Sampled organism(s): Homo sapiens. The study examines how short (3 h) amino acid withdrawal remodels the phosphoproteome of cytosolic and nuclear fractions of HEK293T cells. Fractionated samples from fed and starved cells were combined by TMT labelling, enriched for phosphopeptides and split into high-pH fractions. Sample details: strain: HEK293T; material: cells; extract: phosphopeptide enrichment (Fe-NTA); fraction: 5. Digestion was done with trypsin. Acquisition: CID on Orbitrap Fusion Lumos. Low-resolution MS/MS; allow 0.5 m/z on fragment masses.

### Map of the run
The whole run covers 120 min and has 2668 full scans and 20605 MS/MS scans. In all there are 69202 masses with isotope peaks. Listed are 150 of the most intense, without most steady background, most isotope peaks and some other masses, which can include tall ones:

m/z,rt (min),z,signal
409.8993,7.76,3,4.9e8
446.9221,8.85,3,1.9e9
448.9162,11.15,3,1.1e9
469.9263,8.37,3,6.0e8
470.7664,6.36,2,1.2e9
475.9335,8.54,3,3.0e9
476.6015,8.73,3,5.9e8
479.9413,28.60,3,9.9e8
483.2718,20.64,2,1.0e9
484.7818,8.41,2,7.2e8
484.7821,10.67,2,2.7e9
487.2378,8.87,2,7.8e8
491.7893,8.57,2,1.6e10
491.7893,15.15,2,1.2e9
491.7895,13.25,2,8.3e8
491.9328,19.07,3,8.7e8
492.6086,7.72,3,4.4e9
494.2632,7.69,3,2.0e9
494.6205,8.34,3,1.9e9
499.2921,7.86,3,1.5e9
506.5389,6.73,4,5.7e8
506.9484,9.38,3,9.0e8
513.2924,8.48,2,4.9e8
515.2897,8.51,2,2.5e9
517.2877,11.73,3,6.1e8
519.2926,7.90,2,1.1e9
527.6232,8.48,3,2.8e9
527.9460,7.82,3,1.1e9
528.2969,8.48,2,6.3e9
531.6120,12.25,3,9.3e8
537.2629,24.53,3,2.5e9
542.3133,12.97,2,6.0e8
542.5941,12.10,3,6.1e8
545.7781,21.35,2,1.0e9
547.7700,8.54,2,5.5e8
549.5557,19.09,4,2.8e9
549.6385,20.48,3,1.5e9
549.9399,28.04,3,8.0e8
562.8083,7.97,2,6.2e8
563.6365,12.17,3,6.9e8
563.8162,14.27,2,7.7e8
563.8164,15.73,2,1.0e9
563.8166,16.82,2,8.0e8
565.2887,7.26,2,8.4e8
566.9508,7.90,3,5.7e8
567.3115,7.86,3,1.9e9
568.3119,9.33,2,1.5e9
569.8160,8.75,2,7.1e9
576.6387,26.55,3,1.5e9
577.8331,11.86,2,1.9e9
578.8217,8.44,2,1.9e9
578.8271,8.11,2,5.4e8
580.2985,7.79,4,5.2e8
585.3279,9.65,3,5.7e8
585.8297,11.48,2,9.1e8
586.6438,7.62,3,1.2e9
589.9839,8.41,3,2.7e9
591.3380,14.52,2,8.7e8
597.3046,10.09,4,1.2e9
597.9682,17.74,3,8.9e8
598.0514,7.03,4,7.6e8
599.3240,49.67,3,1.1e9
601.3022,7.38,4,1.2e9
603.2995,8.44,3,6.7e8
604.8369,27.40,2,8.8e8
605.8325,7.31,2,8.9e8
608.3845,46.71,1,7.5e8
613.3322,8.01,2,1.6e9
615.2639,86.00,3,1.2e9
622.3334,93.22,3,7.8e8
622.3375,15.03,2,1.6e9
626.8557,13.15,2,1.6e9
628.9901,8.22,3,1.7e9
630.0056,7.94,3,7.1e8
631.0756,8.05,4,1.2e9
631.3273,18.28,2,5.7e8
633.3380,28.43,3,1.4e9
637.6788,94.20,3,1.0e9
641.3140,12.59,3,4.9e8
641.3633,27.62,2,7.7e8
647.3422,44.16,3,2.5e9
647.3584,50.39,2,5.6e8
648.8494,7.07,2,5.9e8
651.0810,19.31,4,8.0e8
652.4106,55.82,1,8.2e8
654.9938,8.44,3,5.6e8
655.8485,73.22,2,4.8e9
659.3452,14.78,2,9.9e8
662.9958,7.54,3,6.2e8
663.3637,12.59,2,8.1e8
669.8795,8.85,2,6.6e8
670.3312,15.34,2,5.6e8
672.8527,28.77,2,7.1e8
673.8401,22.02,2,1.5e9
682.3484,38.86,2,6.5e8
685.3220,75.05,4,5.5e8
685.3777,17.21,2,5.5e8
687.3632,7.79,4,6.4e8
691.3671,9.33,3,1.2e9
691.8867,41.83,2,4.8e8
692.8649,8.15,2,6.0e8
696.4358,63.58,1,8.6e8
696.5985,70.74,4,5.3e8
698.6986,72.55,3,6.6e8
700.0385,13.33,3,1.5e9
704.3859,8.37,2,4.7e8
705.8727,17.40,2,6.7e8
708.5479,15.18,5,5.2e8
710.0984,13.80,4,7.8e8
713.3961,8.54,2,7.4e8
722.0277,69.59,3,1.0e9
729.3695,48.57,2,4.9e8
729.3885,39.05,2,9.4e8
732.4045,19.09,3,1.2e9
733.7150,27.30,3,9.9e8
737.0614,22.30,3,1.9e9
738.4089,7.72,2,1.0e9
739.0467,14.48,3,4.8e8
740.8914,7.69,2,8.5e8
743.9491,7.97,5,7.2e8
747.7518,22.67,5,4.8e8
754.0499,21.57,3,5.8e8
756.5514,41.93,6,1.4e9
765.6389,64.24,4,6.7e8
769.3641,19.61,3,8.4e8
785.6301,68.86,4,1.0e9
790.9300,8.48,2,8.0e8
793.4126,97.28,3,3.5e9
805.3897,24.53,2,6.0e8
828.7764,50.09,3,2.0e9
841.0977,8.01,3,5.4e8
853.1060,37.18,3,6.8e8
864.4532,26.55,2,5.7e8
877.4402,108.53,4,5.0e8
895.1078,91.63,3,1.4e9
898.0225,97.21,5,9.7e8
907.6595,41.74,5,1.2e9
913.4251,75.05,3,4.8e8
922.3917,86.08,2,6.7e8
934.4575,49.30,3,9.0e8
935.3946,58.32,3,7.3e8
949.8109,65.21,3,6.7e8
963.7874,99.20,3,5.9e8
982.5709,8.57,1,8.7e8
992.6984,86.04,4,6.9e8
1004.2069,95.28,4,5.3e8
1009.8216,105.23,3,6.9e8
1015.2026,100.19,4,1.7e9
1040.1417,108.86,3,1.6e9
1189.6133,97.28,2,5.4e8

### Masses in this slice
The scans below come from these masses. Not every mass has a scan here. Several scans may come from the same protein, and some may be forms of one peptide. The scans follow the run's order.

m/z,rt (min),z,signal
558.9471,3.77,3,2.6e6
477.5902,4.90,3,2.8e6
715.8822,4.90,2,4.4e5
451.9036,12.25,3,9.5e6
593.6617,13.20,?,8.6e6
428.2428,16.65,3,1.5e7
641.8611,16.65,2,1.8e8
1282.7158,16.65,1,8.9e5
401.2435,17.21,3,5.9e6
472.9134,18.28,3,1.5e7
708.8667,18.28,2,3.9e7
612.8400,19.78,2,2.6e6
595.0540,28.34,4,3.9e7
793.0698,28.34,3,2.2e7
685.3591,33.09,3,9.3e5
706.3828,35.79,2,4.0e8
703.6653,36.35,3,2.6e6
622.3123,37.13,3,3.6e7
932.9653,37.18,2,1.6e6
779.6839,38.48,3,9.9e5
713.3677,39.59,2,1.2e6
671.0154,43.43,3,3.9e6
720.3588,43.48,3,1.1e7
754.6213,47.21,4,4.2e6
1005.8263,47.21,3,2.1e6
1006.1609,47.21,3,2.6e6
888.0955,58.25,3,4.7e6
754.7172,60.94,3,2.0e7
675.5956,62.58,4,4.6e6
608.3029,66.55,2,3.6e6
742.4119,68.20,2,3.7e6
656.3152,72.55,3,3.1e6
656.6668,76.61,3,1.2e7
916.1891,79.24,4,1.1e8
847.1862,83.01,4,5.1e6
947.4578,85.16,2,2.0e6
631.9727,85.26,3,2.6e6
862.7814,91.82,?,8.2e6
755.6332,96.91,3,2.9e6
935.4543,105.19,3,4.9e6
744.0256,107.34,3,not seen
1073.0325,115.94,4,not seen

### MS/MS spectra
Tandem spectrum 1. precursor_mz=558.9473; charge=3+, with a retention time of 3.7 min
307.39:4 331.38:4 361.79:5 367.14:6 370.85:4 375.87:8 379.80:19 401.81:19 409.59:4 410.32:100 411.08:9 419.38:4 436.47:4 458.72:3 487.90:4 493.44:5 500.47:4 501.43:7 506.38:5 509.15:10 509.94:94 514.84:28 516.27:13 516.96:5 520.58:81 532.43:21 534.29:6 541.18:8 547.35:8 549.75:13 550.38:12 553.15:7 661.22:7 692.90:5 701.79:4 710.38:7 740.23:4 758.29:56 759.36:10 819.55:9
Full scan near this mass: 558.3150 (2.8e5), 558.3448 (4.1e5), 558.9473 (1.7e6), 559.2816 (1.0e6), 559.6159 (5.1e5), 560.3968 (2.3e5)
Ion assignments: y6 at 661.22, y7 at 758.29, y7++ at 379.80, b5-H3PO4 at 819.55, b6-H3PO4++ at 458.72, b11-H3PO4++ at 701.79, b5-H3PO4++ or b9-H3PO4+++ at 410.32, y7 isotope at 759.36
Proposed sequence: [+229.1629]-RLNHS[+79.9663]PPQSSSR
Assignment confidence: firm
Protein: RNA-binding protein 26 (RBM26, Q5T8P6)

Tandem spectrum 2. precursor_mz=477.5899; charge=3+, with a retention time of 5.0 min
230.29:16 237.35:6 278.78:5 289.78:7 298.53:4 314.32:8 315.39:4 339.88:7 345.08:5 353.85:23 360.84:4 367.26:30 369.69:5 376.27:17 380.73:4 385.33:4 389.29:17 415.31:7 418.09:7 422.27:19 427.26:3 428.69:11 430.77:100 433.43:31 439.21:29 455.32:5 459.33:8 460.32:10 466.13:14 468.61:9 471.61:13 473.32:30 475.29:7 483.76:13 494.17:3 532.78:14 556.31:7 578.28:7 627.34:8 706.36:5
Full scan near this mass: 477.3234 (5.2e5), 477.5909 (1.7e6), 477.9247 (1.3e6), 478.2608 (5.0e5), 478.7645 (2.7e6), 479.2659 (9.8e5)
Ion assignments: y1 at 376.27, y2 at 473.32, y5++ at 427.26, y7++ at 532.78, b1 at 367.26, b3 at 578.28, b4 at 706.36, b4++ at 353.85, b5++ at 389.29, y2-H2O at 455.32, y3-H3PO4 at 556.31, y3-H3PO4++ at 278.78, y4-H3PO4 at 627.34, y4-H3PO4++ at 314.32, y7-H3PO4++ at 483.76, b6-H3PO4++ at 430.77
Proposed sequence: [+229.1629]-HPNQAT[+79.9663]PK[+229.1629]
Assignment confidence: firm
Protein: Enhancer of mRNA-decapping protein 3 (EDC3, Q96F86)

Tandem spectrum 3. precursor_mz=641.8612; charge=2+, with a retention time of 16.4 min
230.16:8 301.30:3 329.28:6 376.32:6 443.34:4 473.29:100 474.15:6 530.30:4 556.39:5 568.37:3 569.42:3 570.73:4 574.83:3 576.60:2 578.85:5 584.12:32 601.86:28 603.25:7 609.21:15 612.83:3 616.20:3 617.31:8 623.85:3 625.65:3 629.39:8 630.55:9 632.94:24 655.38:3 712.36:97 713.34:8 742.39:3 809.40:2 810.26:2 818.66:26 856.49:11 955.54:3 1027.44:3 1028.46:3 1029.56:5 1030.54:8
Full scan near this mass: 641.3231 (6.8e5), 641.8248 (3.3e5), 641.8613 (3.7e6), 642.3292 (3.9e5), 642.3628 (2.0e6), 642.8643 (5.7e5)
Ion assignments: y1 at 376.32, y2 at 473.29, b1 at 329.28, b2 at 443.34, b3 at 530.30, b4 at 629.39, y3-H3PO4 at 556.39, y4-H3PO4 at 655.38, y5-H3PO4 at 742.39, y6-H3PO4 at 856.49, b5-H3PO4 at 712.36, b6-H3PO4 at 809.40, a1 at 301.30, p-H2O++ at 632.94, y2 isotope at 474.15, b5-H3PO4 isotope at 713.34
Proposed sequence: [+229.1629]-VNSVT[+79.9663]PK[+229.1629]
Assignment confidence: firm
Protein: Zinc finger protein 280C (ZNF280C, Q8ND82)

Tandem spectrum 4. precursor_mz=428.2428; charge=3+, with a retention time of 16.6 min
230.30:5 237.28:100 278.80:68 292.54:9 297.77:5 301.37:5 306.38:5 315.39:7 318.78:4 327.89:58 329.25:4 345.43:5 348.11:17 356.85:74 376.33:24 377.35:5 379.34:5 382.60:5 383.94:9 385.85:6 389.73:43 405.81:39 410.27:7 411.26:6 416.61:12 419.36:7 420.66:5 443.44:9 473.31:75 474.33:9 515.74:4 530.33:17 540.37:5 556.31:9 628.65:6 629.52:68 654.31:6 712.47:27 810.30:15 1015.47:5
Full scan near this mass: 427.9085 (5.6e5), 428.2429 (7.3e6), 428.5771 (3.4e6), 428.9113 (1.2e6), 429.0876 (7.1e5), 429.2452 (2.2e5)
The same neutral mass as scan 3, at another charge and at about the same time. Shared peaks include scan 3's b1, b2, b3, b4, y1 and y2.
Ion assignments: y1 at 376.33, y2 at 473.31, y2++ at 237.28, y3 at 654.31, y3++ at 327.89, y5++ at 420.66, b1 at 329.25, b2 at 443.44, b3 at 530.33, b4 at 629.52, b4++ at 315.39, b5 at 810.30, b5++ at 405.81, y3-H3PO4 at 556.31, y3-H3PO4++ at 278.80, b4-H2O++ at 306.38, b5-H3PO4 at 712.47, b5-H3PO4++ at 356.85, a1 at 301.37, y2 isotope at 474.33
Proposed sequence: [+229.1629]-VNSVT[+79.9663]PK[+229.1629]
Assignment confidence: firm
Protein: Zinc finger protein 280C (ZNF280C, Q8ND82)

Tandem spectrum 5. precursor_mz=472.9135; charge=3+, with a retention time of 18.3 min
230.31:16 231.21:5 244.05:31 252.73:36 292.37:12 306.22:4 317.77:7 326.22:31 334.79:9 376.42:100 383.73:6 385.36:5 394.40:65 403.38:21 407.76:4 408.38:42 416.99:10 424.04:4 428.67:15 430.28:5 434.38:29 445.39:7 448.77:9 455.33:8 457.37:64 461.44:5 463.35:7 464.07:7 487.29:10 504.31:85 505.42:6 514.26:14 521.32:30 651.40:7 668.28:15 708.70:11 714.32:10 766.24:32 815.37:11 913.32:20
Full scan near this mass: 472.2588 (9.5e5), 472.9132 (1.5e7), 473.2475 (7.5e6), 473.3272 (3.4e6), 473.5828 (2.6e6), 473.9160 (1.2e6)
Ion assignments: y1 at 376.42, y2 at 504.31, y2++ at 252.73, y3 at 651.40, y3++ at 326.22, y5++ at 403.38, b2 at 445.39, b5 at 766.24, b5++ at 383.73, b6 at 913.32, b6++ at 457.37, b7++ at 521.32, b3-H3PO4 at 514.26, b4-H3PO4++ at 306.22, b5-H3PO4 at 668.28, b5-H3PO4++ at 334.79, b6-H3PO4 at 815.37, b6-H3PO4++ at 408.38, y2 isotope at 505.42
Proposed sequence: [+229.1629]-TNS[+79.9663]PGFQK[+229.1629]
Assignment confidence: good
Protein: RNA-binding protein 26 (RBM26, Q5T8P6)

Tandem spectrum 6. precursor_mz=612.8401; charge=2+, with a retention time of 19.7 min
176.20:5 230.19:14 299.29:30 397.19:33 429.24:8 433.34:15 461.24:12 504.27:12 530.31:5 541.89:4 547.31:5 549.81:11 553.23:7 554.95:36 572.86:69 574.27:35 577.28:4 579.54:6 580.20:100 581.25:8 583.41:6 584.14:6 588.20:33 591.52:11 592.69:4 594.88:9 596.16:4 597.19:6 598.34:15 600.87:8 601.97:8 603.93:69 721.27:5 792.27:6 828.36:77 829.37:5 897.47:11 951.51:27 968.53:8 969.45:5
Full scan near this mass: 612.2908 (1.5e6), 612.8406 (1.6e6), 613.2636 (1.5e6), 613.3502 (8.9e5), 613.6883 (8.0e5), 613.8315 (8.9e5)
Ion assignments: y2 at 433.34, y3 at 504.27, y6 at 828.36, b1 at 397.19, b4 at 721.27, b5 at 792.27, a3 at 580.20, p-H2O++ at 603.93, y6 isotope at 829.37
Proposed sequence: [+229.1629]-S[+79.9663]PNLAGK[+229.1629]
Assignment confidence: good
Protein: Microtubule cross-linking factor 1 (MTCL1, Q9Y4B5)

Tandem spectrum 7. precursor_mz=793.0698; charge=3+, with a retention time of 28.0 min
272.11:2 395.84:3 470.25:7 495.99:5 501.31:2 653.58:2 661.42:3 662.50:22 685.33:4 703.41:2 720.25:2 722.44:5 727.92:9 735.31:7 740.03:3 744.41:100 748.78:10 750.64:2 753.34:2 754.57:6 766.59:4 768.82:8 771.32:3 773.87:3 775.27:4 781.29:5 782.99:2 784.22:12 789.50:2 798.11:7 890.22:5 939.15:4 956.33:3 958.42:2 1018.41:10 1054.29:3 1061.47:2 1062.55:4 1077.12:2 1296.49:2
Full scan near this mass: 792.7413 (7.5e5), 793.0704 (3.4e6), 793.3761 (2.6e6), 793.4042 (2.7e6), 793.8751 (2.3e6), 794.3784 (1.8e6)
Ion assignments: y3++ at 395.84, y5++ at 495.99, y8++ at 662.50, y9++ at 720.25, y11++ at 798.11, y13++ at 939.15, b2 at 501.31, b6++ at 470.25, b7 at 1054.29, y13-H3PO4++ at 890.22, b7-H3PO4 at 956.33, b13-H3PO4++ at 773.87
Proposed sequence: [+229.1629]-RDS[+79.9663]DGVDGFEAEGK[+229.1629]K[+229.1629]
Assignment confidence: good
Protein: Zinc finger RNA-binding protein (ZFR, Q96KR1)

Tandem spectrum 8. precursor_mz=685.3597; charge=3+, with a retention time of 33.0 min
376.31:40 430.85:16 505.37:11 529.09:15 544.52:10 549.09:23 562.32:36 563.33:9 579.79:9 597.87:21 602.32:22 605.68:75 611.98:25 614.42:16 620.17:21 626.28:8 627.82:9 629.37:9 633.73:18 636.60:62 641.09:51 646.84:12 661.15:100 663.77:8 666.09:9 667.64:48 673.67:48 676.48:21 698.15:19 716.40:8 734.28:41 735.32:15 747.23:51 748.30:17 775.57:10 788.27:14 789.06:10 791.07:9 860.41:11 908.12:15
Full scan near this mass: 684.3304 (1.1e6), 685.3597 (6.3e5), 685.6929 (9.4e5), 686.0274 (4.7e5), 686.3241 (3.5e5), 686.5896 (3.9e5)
Ion assignments: y1 at 376.31, y2 at 505.37, y3 at 562.32, y5 at 747.23, y6 at 860.41, y6++ at 430.85, y8++ at 529.09, y10++ at 661.15, b6 at 734.28, b10++ at 597.87, b14++ at 775.57, b5-H2O at 629.37, b6-H2O at 716.40, b10-H3PO4++ at 549.09, b11-H3PO4++ at 605.68, b12-H3PO4++ at 633.73, b13-H3PO4++ at 698.15, b15-H3PO4++ at 791.07, y10-H3PO4++ or y9++ at 611.98, y3 isotope at 563.33, b6 isotope at 735.32, y5 isotope at 748.30
Proposed sequence: [+229.1629]-TATGSSPS[+79.9663]PVLGQGEK[+229.1629]
Assignment confidence: good
Protein: Intersectin-1 (ITSN1, Q15811)

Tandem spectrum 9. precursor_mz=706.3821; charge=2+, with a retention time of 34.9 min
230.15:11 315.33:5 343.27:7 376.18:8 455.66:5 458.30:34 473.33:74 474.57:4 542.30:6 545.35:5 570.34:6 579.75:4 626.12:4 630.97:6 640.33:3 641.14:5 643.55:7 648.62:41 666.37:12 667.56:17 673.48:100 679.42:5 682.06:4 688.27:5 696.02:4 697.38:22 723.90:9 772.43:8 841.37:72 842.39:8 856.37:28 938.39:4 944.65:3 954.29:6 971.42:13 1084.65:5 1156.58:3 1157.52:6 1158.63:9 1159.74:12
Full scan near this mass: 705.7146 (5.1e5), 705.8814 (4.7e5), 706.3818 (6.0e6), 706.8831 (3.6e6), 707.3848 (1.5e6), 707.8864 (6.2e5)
Ion assignments: y1 at 376.18, y2 at 473.33, y3 at 640.33, b1 at 343.27, b2 at 458.30, b3 at 545.35, b4 at 673.48, b5 at 772.43, y3-H3PO4 at 542.30, y6-H3PO4 at 856.37, y7-H3PO4 at 971.42, b6-H3PO4 at 841.37, b7-H3PO4 at 938.39, a1 at 315.33, p-H2O++ at 697.38, b6-H3PO4 isotope at 842.39
Proposed sequence: [+229.1629]-LDSQVS[+79.9663]PK[+229.1629]
Assignment confidence: good
Close rivals: [+229.1629]-IDSNIS[+79.9663]PK[+229.1629] - speculative
Protein: N-acetyltransferase ESCO1 (ESCO1, Q5FWF5)

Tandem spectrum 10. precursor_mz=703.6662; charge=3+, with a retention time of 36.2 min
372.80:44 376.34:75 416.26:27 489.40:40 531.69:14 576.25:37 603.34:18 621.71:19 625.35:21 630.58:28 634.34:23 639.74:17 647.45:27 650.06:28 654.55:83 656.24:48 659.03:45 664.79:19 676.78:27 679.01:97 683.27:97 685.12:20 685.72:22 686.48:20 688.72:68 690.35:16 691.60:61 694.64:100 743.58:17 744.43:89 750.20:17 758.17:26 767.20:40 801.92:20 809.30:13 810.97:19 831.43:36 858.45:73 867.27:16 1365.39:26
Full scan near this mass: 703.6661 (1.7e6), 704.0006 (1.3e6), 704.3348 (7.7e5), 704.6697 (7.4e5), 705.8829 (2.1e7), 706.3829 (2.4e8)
Ion assignments: y1 at 376.34, y2 at 489.40, y3 at 576.25, y4 at 647.45, y5 at 744.43, y5++ at 372.80, y6 at 831.43, y6++ at 416.26, b8++ at 531.69, b10++ at 639.74, b11 at 1365.39, b11++ at 683.27, b13++ at 767.20, b14++ at 810.97, b15++ at 867.27, b11-H3PO4++ at 634.34, b13-H2O++ at 758.17, b14-H2O++ at 801.92, b15-H2O++ at 858.45
Proposed sequence: [+229.1629]-STSMDS[+79.9663]GSSESPASLK[+229.1629]
Assignment confidence: speculative
Close rivals: [+229.1629]-STS[+79.9663]MDSGSSESPASLK[+229.1629] - speculative; [+229.1629]-STSMDSGS[+79.9663]SESPASLK[+229.1629] - speculative; [+229.1629]-ST[+79.9663]SMDSGSSESPASLK[+229.1629] - speculative
Protein: Intersectin-1 (ITSN1, Q15811), if the peptide is right

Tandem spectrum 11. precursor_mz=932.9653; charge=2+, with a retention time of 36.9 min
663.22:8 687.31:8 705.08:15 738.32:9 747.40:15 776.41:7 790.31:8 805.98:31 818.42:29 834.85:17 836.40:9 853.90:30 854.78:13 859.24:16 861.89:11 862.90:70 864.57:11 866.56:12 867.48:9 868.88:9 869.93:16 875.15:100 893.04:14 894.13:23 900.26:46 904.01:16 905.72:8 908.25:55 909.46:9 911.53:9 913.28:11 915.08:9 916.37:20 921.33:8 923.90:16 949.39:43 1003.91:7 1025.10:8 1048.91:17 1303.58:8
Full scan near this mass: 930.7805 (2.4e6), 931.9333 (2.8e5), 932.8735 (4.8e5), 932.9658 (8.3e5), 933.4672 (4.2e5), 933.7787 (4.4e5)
Ion assignments: y7 at 916.37, b4 at 687.31, b6 at 949.39, y7-H3PO4 at 818.42, a6 at 921.33, y12-H3PO4++ or y6-H3PO4 at 705.08, p-H2O++ at 923.90
Proposed sequence: [+229.1629]-ENTLFDIHRS[+79.9663]PAR
Assignment confidence: good
Protein: ATPase family AAA domain-containing protein 2B (ATAD2B, Q9ULI0)

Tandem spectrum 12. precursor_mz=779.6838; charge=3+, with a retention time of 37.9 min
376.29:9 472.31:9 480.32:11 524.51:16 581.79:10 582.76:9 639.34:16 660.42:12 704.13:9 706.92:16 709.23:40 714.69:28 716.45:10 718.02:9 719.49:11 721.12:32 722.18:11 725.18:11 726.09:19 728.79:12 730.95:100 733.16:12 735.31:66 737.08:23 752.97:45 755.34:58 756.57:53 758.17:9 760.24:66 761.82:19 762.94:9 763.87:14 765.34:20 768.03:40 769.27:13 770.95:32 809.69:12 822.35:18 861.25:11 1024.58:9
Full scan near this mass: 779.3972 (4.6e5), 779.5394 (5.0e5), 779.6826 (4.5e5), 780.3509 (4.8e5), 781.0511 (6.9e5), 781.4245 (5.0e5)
Ion assignments: y4 at 472.31, y6 at 660.42, y8 at 861.25, y13++ at 709.23, b5-H2O at 735.31, b6-H3PO4 at 822.35, b8-H3PO4++ at 524.51, b9-H3PO4++ at 581.79, b10-H3PO4++ at 639.34, b17-H2O++ at 1024.58
Proposed sequence: [+229.1629]-EHSGLS[+79.9663]PQDDTNSGMSIPR
Assignment confidence: tentative
Close rivals: [+229.1629]-EHS[+79.9663]GLSPQDDTNSGMSIPR - speculative
Protein: Nuclear receptor coactivator 1 (NCOA1, Q15788)

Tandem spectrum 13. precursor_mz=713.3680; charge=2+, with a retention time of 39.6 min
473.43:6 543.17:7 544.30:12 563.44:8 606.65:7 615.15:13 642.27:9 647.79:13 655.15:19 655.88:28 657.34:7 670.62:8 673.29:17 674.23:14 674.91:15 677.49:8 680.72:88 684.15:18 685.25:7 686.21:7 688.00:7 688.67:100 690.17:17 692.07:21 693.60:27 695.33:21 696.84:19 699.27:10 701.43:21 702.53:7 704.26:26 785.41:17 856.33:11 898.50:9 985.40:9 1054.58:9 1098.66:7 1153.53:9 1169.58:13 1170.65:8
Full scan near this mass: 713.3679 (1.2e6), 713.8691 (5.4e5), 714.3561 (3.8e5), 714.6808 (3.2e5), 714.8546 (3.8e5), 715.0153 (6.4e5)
Ion assignments: b3 at 544.30, b4 at 657.34, b5 at 785.41, b6 at 856.33, b7 at 985.40, y5-H3PO4 at 543.17, y8-H3PO4 at 898.50, b8-H3PO4 at 1054.58, b9-H3PO4 at 1153.53, p-H2O++ at 704.26
Proposed sequence: [+229.1629]-SLNLQAES[+79.9663]VR
Assignment confidence: good
Protein: Tyrosine-protein phosphatase non-receptor type 13 (PTPN13, Q12923)

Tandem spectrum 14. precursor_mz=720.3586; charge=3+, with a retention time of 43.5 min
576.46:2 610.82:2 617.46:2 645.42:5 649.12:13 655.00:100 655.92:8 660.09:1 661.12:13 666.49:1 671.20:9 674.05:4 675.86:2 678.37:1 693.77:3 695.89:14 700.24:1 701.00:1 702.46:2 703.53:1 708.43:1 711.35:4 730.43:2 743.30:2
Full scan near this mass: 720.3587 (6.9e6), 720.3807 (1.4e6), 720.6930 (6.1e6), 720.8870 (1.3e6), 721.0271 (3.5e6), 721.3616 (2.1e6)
Ion assignments: b5-H3PO4 at 743.30
Proposed sequence: [+229.1629]-LS[+79.9663]EDSS[+79.9663]RHQLLQK[+229.1629]
Assignment confidence: tentative
Close rivals: [+229.1629]-LSEDS[+79.9663]S[+79.9663]RHQLLQK[+229.1629] - speculative; [+229.1629]-LS[+79.9663]EDS[+79.9663]SRHQLLQK[+229.1629] - speculative
Protein: Protein Mis18-alpha (MIS18A, Q9NYP9)

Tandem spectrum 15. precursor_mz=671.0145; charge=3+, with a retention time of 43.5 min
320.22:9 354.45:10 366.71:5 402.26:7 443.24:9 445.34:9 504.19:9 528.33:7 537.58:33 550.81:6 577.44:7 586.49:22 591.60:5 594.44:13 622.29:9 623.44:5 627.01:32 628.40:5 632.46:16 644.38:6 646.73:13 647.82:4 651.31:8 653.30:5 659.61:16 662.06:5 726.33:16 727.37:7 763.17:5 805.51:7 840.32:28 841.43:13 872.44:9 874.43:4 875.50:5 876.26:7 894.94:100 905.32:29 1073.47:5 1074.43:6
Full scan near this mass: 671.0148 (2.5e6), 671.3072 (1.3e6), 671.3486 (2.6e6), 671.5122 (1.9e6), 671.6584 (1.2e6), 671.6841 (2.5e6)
Ion assignments: y4 at 402.26, y7++ at 354.45, y10 at 1074.43, y10++ at 537.58, y11++ at 586.49, b2 at 443.24, b4 at 627.01, b5 at 726.33, b6 at 840.32, b13++ at 805.51, y9-H3PO4++ at 445.34, y11-H3PO4 at 1073.47, y12-H3PO4++ at 594.44, b5 isotope at 727.37, b6 isotope at 841.43
Proposed sequence: [+229.1629]-VNPSVNPSIS[+79.9663]PAHGVAR
Assignment confidence: good
Protein: Nuclear receptor coactivator 1 (NCOA1, Q15788)

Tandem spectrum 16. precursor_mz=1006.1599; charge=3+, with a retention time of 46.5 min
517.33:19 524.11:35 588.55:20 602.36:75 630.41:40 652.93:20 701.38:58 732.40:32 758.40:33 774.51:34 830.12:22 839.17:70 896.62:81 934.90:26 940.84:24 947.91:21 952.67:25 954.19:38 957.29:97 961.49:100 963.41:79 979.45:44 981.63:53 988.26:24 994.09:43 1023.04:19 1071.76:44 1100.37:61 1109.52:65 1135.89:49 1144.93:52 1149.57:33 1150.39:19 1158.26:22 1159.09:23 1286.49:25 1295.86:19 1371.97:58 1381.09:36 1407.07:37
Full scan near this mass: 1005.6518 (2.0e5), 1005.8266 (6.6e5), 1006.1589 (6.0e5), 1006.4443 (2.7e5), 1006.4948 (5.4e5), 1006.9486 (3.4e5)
Ion assignments: y3 at 602.36, y6++ at 588.55, y7++ at 652.93, y9++ at 774.51, y10++ at 839.17, y11++ at 896.62, y12++ at 954.19, y16++ at 1158.26, b3 at 517.33, b4 at 630.41, b5 at 701.38, b6 at 758.40, b9 at 1109.52, y10-H2O++ at 830.12
Proposed sequence: [+229.1629]-VSTLAGPSS[+79.9663]DDENEEESK[+229.1629]PEK[+229.1629] isolated at M+1
Assignment confidence: tentative
Close rivals: [+229.1629]-VSTLAGPS[+79.9663]SDDENEEESK[+229.1629]PEK[+229.1629] isolated at M+1 - tentative
Protein: E3 ubiquitin-protein ligase HECTD1 (HECTD1, Q9ULT8)

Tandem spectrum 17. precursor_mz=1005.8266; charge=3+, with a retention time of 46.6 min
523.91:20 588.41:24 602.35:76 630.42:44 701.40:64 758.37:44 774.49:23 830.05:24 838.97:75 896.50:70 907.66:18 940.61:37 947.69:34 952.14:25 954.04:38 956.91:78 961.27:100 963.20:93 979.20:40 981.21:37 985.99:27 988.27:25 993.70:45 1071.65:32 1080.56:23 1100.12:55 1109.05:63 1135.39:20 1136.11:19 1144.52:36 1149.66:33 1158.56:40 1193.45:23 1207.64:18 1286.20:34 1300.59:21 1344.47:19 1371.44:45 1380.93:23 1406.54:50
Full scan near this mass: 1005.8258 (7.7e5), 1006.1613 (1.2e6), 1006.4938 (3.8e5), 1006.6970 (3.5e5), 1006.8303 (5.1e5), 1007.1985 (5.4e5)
Ion assignments: y3 at 602.35, y5++ at 523.91, y6++ at 588.41, y9++ at 774.49, y10++ at 838.97, y12++ at 954.04, y17++ at 1193.45, y19++ at 1300.59, y20++ at 1344.47, b4 at 630.42, b5 at 701.40, b6 at 758.37, b18++ at 1207.64, y10-H2O++ at 830.05, y15-H3PO4++ at 1080.56, y16-H3PO4++ at 1109.05, y17-H3PO4++ at 1144.52, y11++ or y20+++ at 896.50
Proposed sequence: [+229.1629]-VSTLAGPSS[+79.9663]DDENEEESK[+229.1629]PEK[+229.1629]
Assignment confidence: tentative
Close rivals: [+229.1629]-VSTLAGPS[+79.9663]SDDENEEESK[+229.1629]PEK[+229.1629] - tentative
Protein: E3 ubiquitin-protein ligase HECTD1 (HECTD1, Q9ULT8)

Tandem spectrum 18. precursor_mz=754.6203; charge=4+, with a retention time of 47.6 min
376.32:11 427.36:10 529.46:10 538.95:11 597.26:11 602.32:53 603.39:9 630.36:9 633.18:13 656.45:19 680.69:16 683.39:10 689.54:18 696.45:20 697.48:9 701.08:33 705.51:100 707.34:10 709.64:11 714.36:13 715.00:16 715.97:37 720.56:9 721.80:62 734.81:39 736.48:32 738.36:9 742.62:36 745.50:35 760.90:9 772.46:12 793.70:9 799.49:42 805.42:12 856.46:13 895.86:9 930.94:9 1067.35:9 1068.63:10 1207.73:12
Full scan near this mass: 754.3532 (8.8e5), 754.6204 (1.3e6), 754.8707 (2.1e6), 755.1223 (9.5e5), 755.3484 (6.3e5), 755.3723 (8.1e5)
Ion assignments: y1 at 376.32, y3 at 602.32, y16+++ at 772.46, b4 at 630.36, b12++ at 734.81, b14++ at 856.46, b18++ at 1207.73, b5-H2O at 683.39, b13-H3PO4++ at 742.62, y3 isotope at 603.39
Proposed sequence: [+229.1629]-VSTLAGPSS[+79.9663]DDENEEESK[+229.1629]PEK[+229.1629]
Assignment confidence: speculative
Close rivals: [+229.1629]-VSTLAGPS[+79.9663]SDDENEEESK[+229.1629]PEK[+229.1629] - speculative; [+229.1629]-VS[+79.9663]TLAGPSSDDENEEESK[+229.1629]PEK[+229.1629] - speculative; [+229.1629]-VST[+79.9663]LAGPSSDDENEEESK[+229.1629]PEK[+229.1629] - speculative
Protein: E3 ubiquitin-protein ligase HECTD1 (HECTD1, Q9ULT8)

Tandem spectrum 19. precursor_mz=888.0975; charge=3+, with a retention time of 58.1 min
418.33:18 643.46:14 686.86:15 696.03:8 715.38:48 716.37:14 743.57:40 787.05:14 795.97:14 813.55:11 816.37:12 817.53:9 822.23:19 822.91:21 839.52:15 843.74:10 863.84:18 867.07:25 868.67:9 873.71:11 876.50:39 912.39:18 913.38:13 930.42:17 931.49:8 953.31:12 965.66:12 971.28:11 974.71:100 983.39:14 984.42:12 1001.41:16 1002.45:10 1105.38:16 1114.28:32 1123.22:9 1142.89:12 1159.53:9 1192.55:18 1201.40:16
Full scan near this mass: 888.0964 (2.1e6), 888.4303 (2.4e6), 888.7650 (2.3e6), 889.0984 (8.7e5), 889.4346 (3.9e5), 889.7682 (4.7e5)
Ion assignments: y4 at 418.33, y7 at 715.38, y8 at 816.37, y9 at 930.42, y10 at 1001.41, y12 at 1159.53, b7 at 971.28, b12++ at 696.03, b14++ at 795.97, b16++ at 867.07, b18++ at 974.71, b21++ at 1123.22, b23++ at 1201.40, y9-H2O at 912.39, y10-H2O at 983.39, b7-H2O at 953.31, b12-H2O++ at 686.86, b13-H2O++ at 743.57, b14-H2O++ at 787.05, b18-H2O++ at 965.66, b21-H2O++ at 1114.28, y7 isotope at 716.37, y9-H2O isotope at 913.38, y9 isotope at 931.49, y10 isotope at 1002.45
Proposed sequence: [+229.1629]-AESSS[+79.9663]SISSSASLSAANTPTVGVSR
Assignment confidence: speculative
Close rivals: [+229.1629]-AESS[+79.9663]SSISSSASLSAANTPTVGVSR - speculative; [+229.1629]-AES[+79.9663]SSSISSSASLSAANTPTVGVSR - speculative; [+229.1629]-AESSSS[+79.9663]ISSSASLSAANTPTVGVSR - speculative
Protein: F-BAR domain only protein 2 (FCHO2, Q0JRZ9), if the peptide is right

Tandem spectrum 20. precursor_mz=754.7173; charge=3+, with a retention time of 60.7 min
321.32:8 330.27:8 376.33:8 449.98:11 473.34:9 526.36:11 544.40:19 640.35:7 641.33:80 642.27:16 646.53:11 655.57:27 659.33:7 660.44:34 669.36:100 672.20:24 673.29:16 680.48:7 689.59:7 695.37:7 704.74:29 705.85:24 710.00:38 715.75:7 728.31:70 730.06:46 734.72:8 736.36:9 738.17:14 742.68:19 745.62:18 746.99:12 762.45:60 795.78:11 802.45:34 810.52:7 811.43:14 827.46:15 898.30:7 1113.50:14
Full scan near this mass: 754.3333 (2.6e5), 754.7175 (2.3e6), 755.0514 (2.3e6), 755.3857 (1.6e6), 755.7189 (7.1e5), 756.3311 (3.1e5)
Ion assignments: y1 at 376.33, y3 at 544.40, y4 at 641.33, y4++ at 321.32, y5 at 728.31, y6 at 827.46, y13++ at 795.78, b4 at 672.20, b13++ at 811.43, y13-H3PO4++ at 746.99, b9-H3PO4 at 1113.50, b11-H3PO4++ at 669.36, b13-H3PO4++ at 762.45, b13-H2O++ at 802.45, y8++ or y3-H2O at 526.36, y4 isotope at 642.27
Proposed sequence: [+229.1629]-VEVDGS[+79.9663]LSDSHVSPPAK[+229.1629]
Assignment confidence: tentative
Close rivals: [+229.1629]-VEVDGSLS[+79.9663]DSHVSPPAK[+229.1629] - speculative; [+229.1629]-VEVDGSLSDS[+79.9663]HVSPPAK[+229.1629] - speculative
Protein: ATPase family AAA domain-containing protein 2B (ATAD2B, Q9ULI0)

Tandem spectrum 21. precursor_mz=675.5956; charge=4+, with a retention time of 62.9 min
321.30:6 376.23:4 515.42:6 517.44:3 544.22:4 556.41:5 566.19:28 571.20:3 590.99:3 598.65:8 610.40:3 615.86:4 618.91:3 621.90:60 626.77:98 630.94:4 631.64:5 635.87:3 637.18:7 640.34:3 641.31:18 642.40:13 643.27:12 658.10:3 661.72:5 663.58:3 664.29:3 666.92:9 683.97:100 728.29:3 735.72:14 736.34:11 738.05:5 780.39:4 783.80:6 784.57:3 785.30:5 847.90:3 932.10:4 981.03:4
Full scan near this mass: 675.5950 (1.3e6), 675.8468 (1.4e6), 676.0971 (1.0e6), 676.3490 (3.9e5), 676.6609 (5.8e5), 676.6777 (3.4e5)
Ion assignments: y1 at 376.23, y4 at 641.31, b5++ at 515.42, b8++ at 683.97, y8-H3PO4++ at 517.44, b10-H3PO4++ at 735.72, b12-H3PO4++ at 847.90, b14-H3PO4++ at 981.03, b12+++ or b13-H3PO4+++ at 598.65
Proposed sequence: [+229.1629]-K[+229.1629]VEVDGS[+79.9663]LSDSHVS[+79.9663]PPAK[+229.1629]
Assignment confidence: tentative
Close rivals: [+229.1629]-K[+229.1629]VEVDGSLS[+79.9663]DSHVS[+79.9663]PPAK[+229.1629] - speculative; [+229.1629]-K[+229.1629]VEVDGS[+79.9663]LSDS[+79.9663]HVSPPAK[+229.1629] - speculative; [+229.1629]-K[+229.1629]VEVDGSLSDS[+79.9663]HVS[+79.9663]PPAK[+229.1629] - speculative
Protein: ATPase family AAA domain-containing protein 2B (ATAD2B, Q9ULI0)

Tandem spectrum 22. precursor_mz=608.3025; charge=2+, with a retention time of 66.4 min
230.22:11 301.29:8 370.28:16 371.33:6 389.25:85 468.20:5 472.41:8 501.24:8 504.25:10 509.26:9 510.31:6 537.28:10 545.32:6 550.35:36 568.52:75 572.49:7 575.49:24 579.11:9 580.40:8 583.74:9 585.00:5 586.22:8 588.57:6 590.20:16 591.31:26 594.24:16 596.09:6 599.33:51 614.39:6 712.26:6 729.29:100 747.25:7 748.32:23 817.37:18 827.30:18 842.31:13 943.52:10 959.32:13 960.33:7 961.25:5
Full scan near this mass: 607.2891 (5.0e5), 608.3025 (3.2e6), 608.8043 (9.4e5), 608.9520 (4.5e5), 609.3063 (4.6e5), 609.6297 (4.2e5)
Ion assignments: y3 at 389.25, y4 at 504.25, y6 at 748.32, b1 at 301.29, b2 at 468.20, b4 at 712.26, b5 at 827.30, y7-H3PO4 at 817.37, b2-H3PO4 at 370.28, b3-H3PO4 at 501.24, b4-H3PO4 at 614.39, b5-H3PO4 at 729.29, b6-H3PO4 at 842.31, b7-H3PO4 at 943.52
Proposed sequence: [+229.1629]-AS[+79.9663]MLDITR
Assignment confidence: firm
Protein: Tyrosine-protein phosphatase non-receptor type 13 (PTPN13, Q12923)

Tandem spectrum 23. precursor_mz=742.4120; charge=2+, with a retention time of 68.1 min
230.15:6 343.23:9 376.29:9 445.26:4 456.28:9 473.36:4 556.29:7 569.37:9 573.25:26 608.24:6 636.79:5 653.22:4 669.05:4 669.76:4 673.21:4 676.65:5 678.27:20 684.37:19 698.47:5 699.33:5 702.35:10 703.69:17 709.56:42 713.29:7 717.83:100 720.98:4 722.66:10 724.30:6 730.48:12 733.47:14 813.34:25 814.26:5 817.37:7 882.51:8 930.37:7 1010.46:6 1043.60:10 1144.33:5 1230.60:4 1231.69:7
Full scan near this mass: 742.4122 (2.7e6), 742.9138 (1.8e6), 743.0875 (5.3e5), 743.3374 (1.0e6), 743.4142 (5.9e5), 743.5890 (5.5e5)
Ion assignments: y1 at 376.29, b1 at 343.23, b2 at 456.28, b3 at 569.37, b4 at 698.47, b5 at 813.34, y2-H3PO4 at 445.26, y3-H3PO4 at 573.25, y3-H2O at 653.22, y5-H3PO4 at 817.37, y6-H3PO4 at 930.37, y7-H3PO4 at 1043.60, p-H2O++ at 733.47, b5 isotope at 814.26
Proposed sequence: [+229.1629]-ILLEDQS[+79.9663]K[+229.1629]
Assignment confidence: firm
Protein: ATPase family AAA domain-containing protein 2B (ATAD2B, Q9ULI0)

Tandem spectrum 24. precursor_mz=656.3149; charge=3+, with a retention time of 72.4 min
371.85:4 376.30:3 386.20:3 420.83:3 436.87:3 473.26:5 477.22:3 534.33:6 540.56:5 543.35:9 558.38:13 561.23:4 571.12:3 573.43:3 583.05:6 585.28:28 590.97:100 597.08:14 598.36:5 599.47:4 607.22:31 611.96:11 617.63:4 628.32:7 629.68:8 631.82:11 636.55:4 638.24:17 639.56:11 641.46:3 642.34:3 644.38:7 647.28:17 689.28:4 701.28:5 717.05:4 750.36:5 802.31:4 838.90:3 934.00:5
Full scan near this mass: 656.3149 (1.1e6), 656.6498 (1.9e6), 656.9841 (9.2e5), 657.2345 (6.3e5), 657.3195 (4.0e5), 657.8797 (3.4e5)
Ion assignments: y5 at 561.23, y6 at 689.28, y7 at 802.31, y12++ at 750.36, b8++ at 639.56, y4-NH3 at 473.26, y5-H2O at 543.35, b3-H2O at 597.08, b5-H3PO4++ at 420.83, b6-H3PO4++ at 477.22, b7-H3PO4++ at 534.33, b8-H3PO4++ at 590.97
Proposed sequence: [+229.1629]-AS[+79.9663]FRS[+79.9663]LNLQAESVR
Assignment confidence: firm
Protein: Tyrosine-protein phosphatase non-receptor type 13 (PTPN13, Q12923)

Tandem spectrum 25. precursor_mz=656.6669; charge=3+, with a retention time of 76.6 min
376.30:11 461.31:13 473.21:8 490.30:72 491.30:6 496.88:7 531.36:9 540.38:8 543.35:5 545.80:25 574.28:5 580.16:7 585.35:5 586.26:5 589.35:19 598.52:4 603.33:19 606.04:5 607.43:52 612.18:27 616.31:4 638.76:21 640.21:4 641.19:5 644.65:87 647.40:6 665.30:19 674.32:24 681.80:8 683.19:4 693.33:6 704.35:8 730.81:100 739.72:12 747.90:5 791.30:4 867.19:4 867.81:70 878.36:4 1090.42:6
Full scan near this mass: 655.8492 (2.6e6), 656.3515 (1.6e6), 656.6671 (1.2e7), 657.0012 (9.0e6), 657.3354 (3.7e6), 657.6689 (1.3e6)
Ion assignments: y1 at 376.30, y2 at 490.30, y3 at 603.33, y4 at 704.35, b8 at 1090.42, b8++ at 545.80, b9++ at 589.35, b11++ at 683.19, b12++ at 739.72, y2-NH3 at 473.21, y3-H2O at 585.35, b4-NH3 at 665.30, b7-H3PO4++ at 461.31, b8-H3PO4++ at 496.88, b9-H3PO4++ at 540.38, b11-H2O++ at 674.32, b12-H2O++ at 730.81, b13-H3PO4++ at 747.90, y2 isotope at 491.30
Proposed sequence: [+229.1629]-AIS[+79.9663]TGS[+79.9663]LASSTLNK[+229.1629]
Assignment confidence: tentative
Close rivals: [+229.1629]-AIS[+79.9663]T[+79.9663]GSLASSTLNK[+229.1629] - speculative; [+229.1629]-AIST[+79.9663]GS[+79.9663]LASSTLNK[+229.1629] - speculative
Protein: Tyrosine-protein phosphatase non-receptor type 13 (PTPN13, Q12923)

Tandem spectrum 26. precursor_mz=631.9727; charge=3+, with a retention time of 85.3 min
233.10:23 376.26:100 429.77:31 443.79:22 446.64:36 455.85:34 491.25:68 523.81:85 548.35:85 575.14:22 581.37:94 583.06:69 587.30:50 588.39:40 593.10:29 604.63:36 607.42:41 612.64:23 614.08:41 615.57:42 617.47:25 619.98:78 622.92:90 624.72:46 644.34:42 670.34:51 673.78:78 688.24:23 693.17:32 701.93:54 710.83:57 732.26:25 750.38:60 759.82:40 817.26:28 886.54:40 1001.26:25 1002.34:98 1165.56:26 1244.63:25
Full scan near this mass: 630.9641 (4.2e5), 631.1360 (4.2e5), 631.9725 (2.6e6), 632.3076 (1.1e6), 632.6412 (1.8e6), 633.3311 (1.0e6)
Ion assignments: y1 at 376.26, y2 at 491.25, y3 at 548.35, y5 at 750.38, y6++ at 455.85, y8++ at 612.64, b4 at 670.34, b9++ at 673.78, b11++ at 759.82, y4-H2O at 617.47, y5-H2O at 732.26, b6-H3PO4 at 886.54, b6-H3PO4++ at 443.79, b7-H3PO4++ at 523.81, b8-H3PO4++ at 581.37, b9-H3PO4++ at 624.72, b11-H3PO4++ at 710.83
Proposed sequence: [+229.1629]-LEVVS[+79.9663]FC[+57.0215]DSGDK[+229.1629]
Assignment confidence: firm
Protein: ATPase family AAA domain-containing protein 2B (ATAD2B, Q9ULI0)

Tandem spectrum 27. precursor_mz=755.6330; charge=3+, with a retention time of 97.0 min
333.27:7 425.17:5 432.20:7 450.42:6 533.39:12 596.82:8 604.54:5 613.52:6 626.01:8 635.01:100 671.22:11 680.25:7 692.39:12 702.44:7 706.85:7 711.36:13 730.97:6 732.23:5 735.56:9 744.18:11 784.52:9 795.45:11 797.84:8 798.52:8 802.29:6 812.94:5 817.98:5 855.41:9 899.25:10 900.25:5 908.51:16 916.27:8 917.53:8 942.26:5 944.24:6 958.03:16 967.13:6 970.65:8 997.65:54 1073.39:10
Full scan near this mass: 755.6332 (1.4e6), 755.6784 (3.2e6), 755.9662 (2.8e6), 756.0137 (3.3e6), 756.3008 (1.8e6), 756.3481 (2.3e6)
Ion assignments: y3 at 425.17, y5 at 671.22, y6 at 802.29, y7 at 916.27, y9++ at 596.82, b5 at 944.24, b6 at 1073.39, b9++ at 732.23, b10++ at 797.84, b11++ at 855.41, y7-NH3 at 899.25, a1 at 333.27, y7-NH3 isotope at 900.25
Proposed sequence: [+229.1629]-MWT[+79.9663]DTEFENMDMYSR
Assignment confidence: fair
Close rivals: [+229.1629]-MWTDT[+79.9663]EFENMDMYSR - speculative
Protein: ATPase family AAA domain-containing protein 2B (ATAD2B, Q9ULI0)

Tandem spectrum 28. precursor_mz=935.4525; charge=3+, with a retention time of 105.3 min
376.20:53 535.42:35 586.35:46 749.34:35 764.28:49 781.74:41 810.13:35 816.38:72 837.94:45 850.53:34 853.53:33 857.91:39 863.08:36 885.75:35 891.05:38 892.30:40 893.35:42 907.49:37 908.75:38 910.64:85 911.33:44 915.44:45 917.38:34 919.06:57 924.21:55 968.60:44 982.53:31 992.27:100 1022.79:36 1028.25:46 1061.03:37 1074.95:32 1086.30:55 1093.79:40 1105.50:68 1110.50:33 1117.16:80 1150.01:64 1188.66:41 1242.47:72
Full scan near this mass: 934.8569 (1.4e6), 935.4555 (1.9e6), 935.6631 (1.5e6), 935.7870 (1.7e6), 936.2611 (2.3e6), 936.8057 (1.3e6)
Ion assignments: y5 at 535.42, y7 at 764.28, y8 at 893.35, y9 at 992.27, y10 at 1105.50, y11 at 1242.47, y18++ at 1061.03, y19++ at 1110.50, b11++ at 781.74, b12++ at 850.53, b4-H3PO4 at 586.35
Proposed sequence: [+229.1629]-TSS[+79.9663]VPEYVYNLHLVENDFVGGR
Assignment confidence: tentative
Close rivals: [+229.1629]-TS[+79.9663]SVPEYVYNLHLVENDFVGGR - speculative; [+229.1629]-T[+79.9663]SSVPEYVYNLHLVENDFVGGR - speculative
Protein: Plakophilin-2 (PKP2, Q99959)

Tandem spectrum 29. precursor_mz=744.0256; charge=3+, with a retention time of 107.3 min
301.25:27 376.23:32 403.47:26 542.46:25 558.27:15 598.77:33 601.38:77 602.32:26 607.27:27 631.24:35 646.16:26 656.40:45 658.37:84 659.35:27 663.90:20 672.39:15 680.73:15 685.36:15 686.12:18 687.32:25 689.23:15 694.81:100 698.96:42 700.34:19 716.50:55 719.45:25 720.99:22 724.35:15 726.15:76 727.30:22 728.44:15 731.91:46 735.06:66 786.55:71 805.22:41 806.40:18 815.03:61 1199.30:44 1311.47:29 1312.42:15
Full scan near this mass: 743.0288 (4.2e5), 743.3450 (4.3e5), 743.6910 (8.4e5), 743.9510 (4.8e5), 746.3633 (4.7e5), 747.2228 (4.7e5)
Ion assignments: y1 at 376.23, y3 at 601.38, y3++ at 301.25, y4 at 658.37, y5++ at 403.47, b7++ at 542.46, b8++ at 598.77, b9 at 1311.47, b9++ at 656.40, b11++ at 786.55, b12++ at 815.03, y11-H3PO4++ at 700.34, b9-H3PO4++ at 607.27, b10-H3PO4++ at 663.90, y3 isotope at 602.32, y4 isotope at 659.35, b9 isotope at 1312.42
Proposed sequence: [+229.1629]-YS[+79.9663]DGS[+79.9663]IALDIFGPQK[+229.1629] isolated at M+1
Assignment confidence: good
Protein: Tyrosine-protein phosphatase non-receptor type 13 (PTPN13, Q12923)

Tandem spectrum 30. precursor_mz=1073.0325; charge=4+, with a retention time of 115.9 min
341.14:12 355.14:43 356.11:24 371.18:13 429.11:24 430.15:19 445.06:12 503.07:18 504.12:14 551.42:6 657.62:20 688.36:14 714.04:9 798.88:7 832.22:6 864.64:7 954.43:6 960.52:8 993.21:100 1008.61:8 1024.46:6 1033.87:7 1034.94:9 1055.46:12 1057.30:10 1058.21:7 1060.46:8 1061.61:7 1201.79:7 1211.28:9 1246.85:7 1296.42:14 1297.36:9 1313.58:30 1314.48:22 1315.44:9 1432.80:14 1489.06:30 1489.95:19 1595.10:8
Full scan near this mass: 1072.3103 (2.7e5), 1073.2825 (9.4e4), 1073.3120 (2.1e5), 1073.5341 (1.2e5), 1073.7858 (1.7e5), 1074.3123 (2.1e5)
Ion assignments: y5 at 688.36, y8++ at 503.07, y9++ at 551.42, y11 at 1313.58, y11++ at 657.62, y12++ at 714.04, b17++ at 1211.28, b23++ at 1489.06, b25++ at 1595.10, b5-H2O at 832.22, b13-H3PO4++ at 954.43, y11 isotope at 1314.48
Proposed sequence: [+229.1629]-YTLENK[+229.1629]EEGSLS[+79.9663]DTEADAVSGQLPDPTTNPSAGK[+229.1629]
Assignment confidence: speculative
Close rivals: [+229.1629]-YTLENK[+229.1629]EEGS[+79.9663]LSDTEADAVSGQLPDPTTNPSAGK[+229.1629] - speculative; [+229.1629]-Y[+79.9663]TLENK[+229.1629]EEGSLSDTEADAVSGQLPDPTTNPSAGK[+229.1629] - speculative; [+229.1629]-YT[+79.9663]LENK[+229.1629]EEGSLSDTEADAVSGQLPDPTTNPSAGK[+229.1629] - speculative
Protein: Leucine-rich repeat-containing protein 47 (LRRC47, Q8N1G4), if the peptide is right

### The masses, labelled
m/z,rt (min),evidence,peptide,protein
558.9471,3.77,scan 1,[+229.1629]-RLNHS[+79.9663]PPQSSSR,RBM26
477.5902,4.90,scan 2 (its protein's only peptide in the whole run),[+229.1629]-HPNQAT[+79.9663]PK[+229.1629],EDC3 (rests on one peptide)
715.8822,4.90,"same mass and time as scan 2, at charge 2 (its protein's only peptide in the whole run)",[+229.1629]-HPNQAT[+79.9663]PK[+229.1629],EDC3 (rests on one peptide)
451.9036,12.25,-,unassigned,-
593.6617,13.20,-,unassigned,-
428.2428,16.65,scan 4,[+229.1629]-VNSVT[+79.9663]PK[+229.1629],ZNF280C
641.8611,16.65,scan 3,[+229.1629]-VNSVT[+79.9663]PK[+229.1629],ZNF280C
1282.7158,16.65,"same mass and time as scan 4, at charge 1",[+229.1629]-VNSVT[+79.9663]PK[+229.1629],ZNF280C
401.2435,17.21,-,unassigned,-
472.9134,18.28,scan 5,[+229.1629]-TNS[+79.9663]PGFQK[+229.1629],RBM26
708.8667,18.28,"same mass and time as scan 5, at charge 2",[+229.1629]-TNS[+79.9663]PGFQK[+229.1629],RBM26
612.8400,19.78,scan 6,[+229.1629]-S[+79.9663]PNLAGK[+229.1629],MTCL1
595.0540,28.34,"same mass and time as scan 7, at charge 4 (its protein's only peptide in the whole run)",[+229.1629]-RDS[+79.9663]DGVDGFEAEGK[+229.1629]K[+229.1629],ZFR (rests on one peptide)
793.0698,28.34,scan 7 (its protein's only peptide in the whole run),[+229.1629]-RDS[+79.9663]DGVDGFEAEGK[+229.1629]K[+229.1629],ZFR (rests on one peptide)
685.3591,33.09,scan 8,[+229.1629]-TATGSSPS[+79.9663]PVLGQGEK[+229.1629],ITSN1
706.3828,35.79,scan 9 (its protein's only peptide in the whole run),[+229.1629]-LDSQVS[+79.9663]PK[+229.1629],ESCO1 (rests on one peptide)
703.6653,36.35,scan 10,[+229.1629]-STSMDS[+79.9663]GSSESPASLK[+229.1629] (only a guess),"ITSN1, if the peptide is right"
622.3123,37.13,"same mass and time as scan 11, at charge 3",[+229.1629]-ENTLFDIHRS[+79.9663]PAR,ATAD2B
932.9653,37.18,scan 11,[+229.1629]-ENTLFDIHRS[+79.9663]PAR,ATAD2B
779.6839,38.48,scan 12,[+229.1629]-EHSGLS[+79.9663]PQDDTNSGMSIPR (site uncertain),NCOA1
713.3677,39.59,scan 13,[+229.1629]-SLNLQAES[+79.9663]VR,PTPN13
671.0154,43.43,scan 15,[+229.1629]-VNPSVNPSIS[+79.9663]PAHGVAR,NCOA1
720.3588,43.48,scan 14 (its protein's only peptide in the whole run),[+229.1629]-LS[+79.9663]EDSS[+79.9663]RHQLLQK[+229.1629] (site uncertain),MIS18A (rests on one peptide)
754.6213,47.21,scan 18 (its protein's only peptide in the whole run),[+229.1629]-VSTLAGPSS[+79.9663]DDENEEESK[+229.1629]PEK[+229.1629] (site uncertain),HECTD1 (rests on one peptide)
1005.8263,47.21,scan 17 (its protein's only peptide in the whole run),[+229.1629]-VSTLAGPSS[+79.9663]DDENEEESK[+229.1629]PEK[+229.1629] (site uncertain),HECTD1 (rests on one peptide)
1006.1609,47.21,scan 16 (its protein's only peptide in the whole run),[+229.1629]-VSTLAGPSS[+79.9663]DDENEEESK[+229.1629]PEK[+229.1629] isolated at M+1 (site uncertain),HECTD1 (rests on one peptide)
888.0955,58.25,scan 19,[+229.1629]-AESSS[+79.9663]SISSSASLSAANTPTVGVSR (only a guess),"FCHO2, if the peptide is right"
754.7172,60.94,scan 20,[+229.1629]-VEVDGS[+79.9663]LSDSHVSPPAK[+229.1629] (site uncertain),ATAD2B
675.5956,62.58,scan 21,[+229.1629]-K[+229.1629]VEVDGS[+79.9663]LSDSHVS[+79.9663]PPAK[+229.1629] (site uncertain),ATAD2B
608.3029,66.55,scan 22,[+229.1629]-AS[+79.9663]MLDITR,PTPN13
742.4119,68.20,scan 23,[+229.1629]-ILLEDQS[+79.9663]K[+229.1629],ATAD2B
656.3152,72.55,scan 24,[+229.1629]-AS[+79.9663]FRS[+79.9663]LNLQAESVR,PTPN13
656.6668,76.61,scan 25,[+229.1629]-AIS[+79.9663]TGS[+79.9663]LASSTLNK[+229.1629] (site uncertain),PTPN13
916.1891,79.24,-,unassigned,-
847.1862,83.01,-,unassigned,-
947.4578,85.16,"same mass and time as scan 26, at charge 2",[+229.1629]-LEVVS[+79.9663]FC[+57.0215]DSGDK[+229.1629],ATAD2B
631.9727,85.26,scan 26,[+229.1629]-LEVVS[+79.9663]FC[+57.0215]DSGDK[+229.1629],ATAD2B
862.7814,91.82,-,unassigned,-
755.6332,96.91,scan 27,[+229.1629]-MWT[+79.9663]DTEFENMDMYSR (site uncertain),ATAD2B
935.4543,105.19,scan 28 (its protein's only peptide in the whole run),[+229.1629]-TSS[+79.9663]VPEYVYNLHLVENDFVGGR (site uncertain),PKP2 (rests on one peptide)
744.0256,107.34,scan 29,[+229.1629]-YS[+79.9663]DGS[+79.9663]IALDIFGPQK[+229.1629] isolated at M+1,PTPN13
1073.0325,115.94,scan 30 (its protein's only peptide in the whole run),[+229.1629]-YTLENK[+229.1629]EEGSLS[+79.9663]DTEADAVSGQLPDPTTNPSAGK[+229.1629] (only a guess),"LRRC47, if the peptide is right (rests on one peptide)"

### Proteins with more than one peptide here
- Scans 1 and 5: 2 peptides of RNA-binding protein 26 (RBM26, Q5T8P6). These scans cover residues 123-134 and 516-523 of its 1007 residues.
- Scans 11, 20, 21, 23, 26 and 27: 6 peptides of ATPase family AAA domain-containing protein 2B (ATAD2B, Q9ULI0). These scans cover residues 73-90, 219-233, 309-321, 1290-1301 and 1308-1315 of its 1458 residues.
- Scans 12 and 15: 2 peptides of Nuclear receptor coactivator 1 (NCOA1, Q15788). These scans cover residues 367-402 of its 1441 residues.
- Scans 13, 22, 24, 25 and 29: 5 peptides of Tyrosine-protein phosphatase non-receptor type 13 (PTPN13, Q12923). These scans cover residues 344-358, 511-518, 886-899 and 906-919 of its 2485 residues.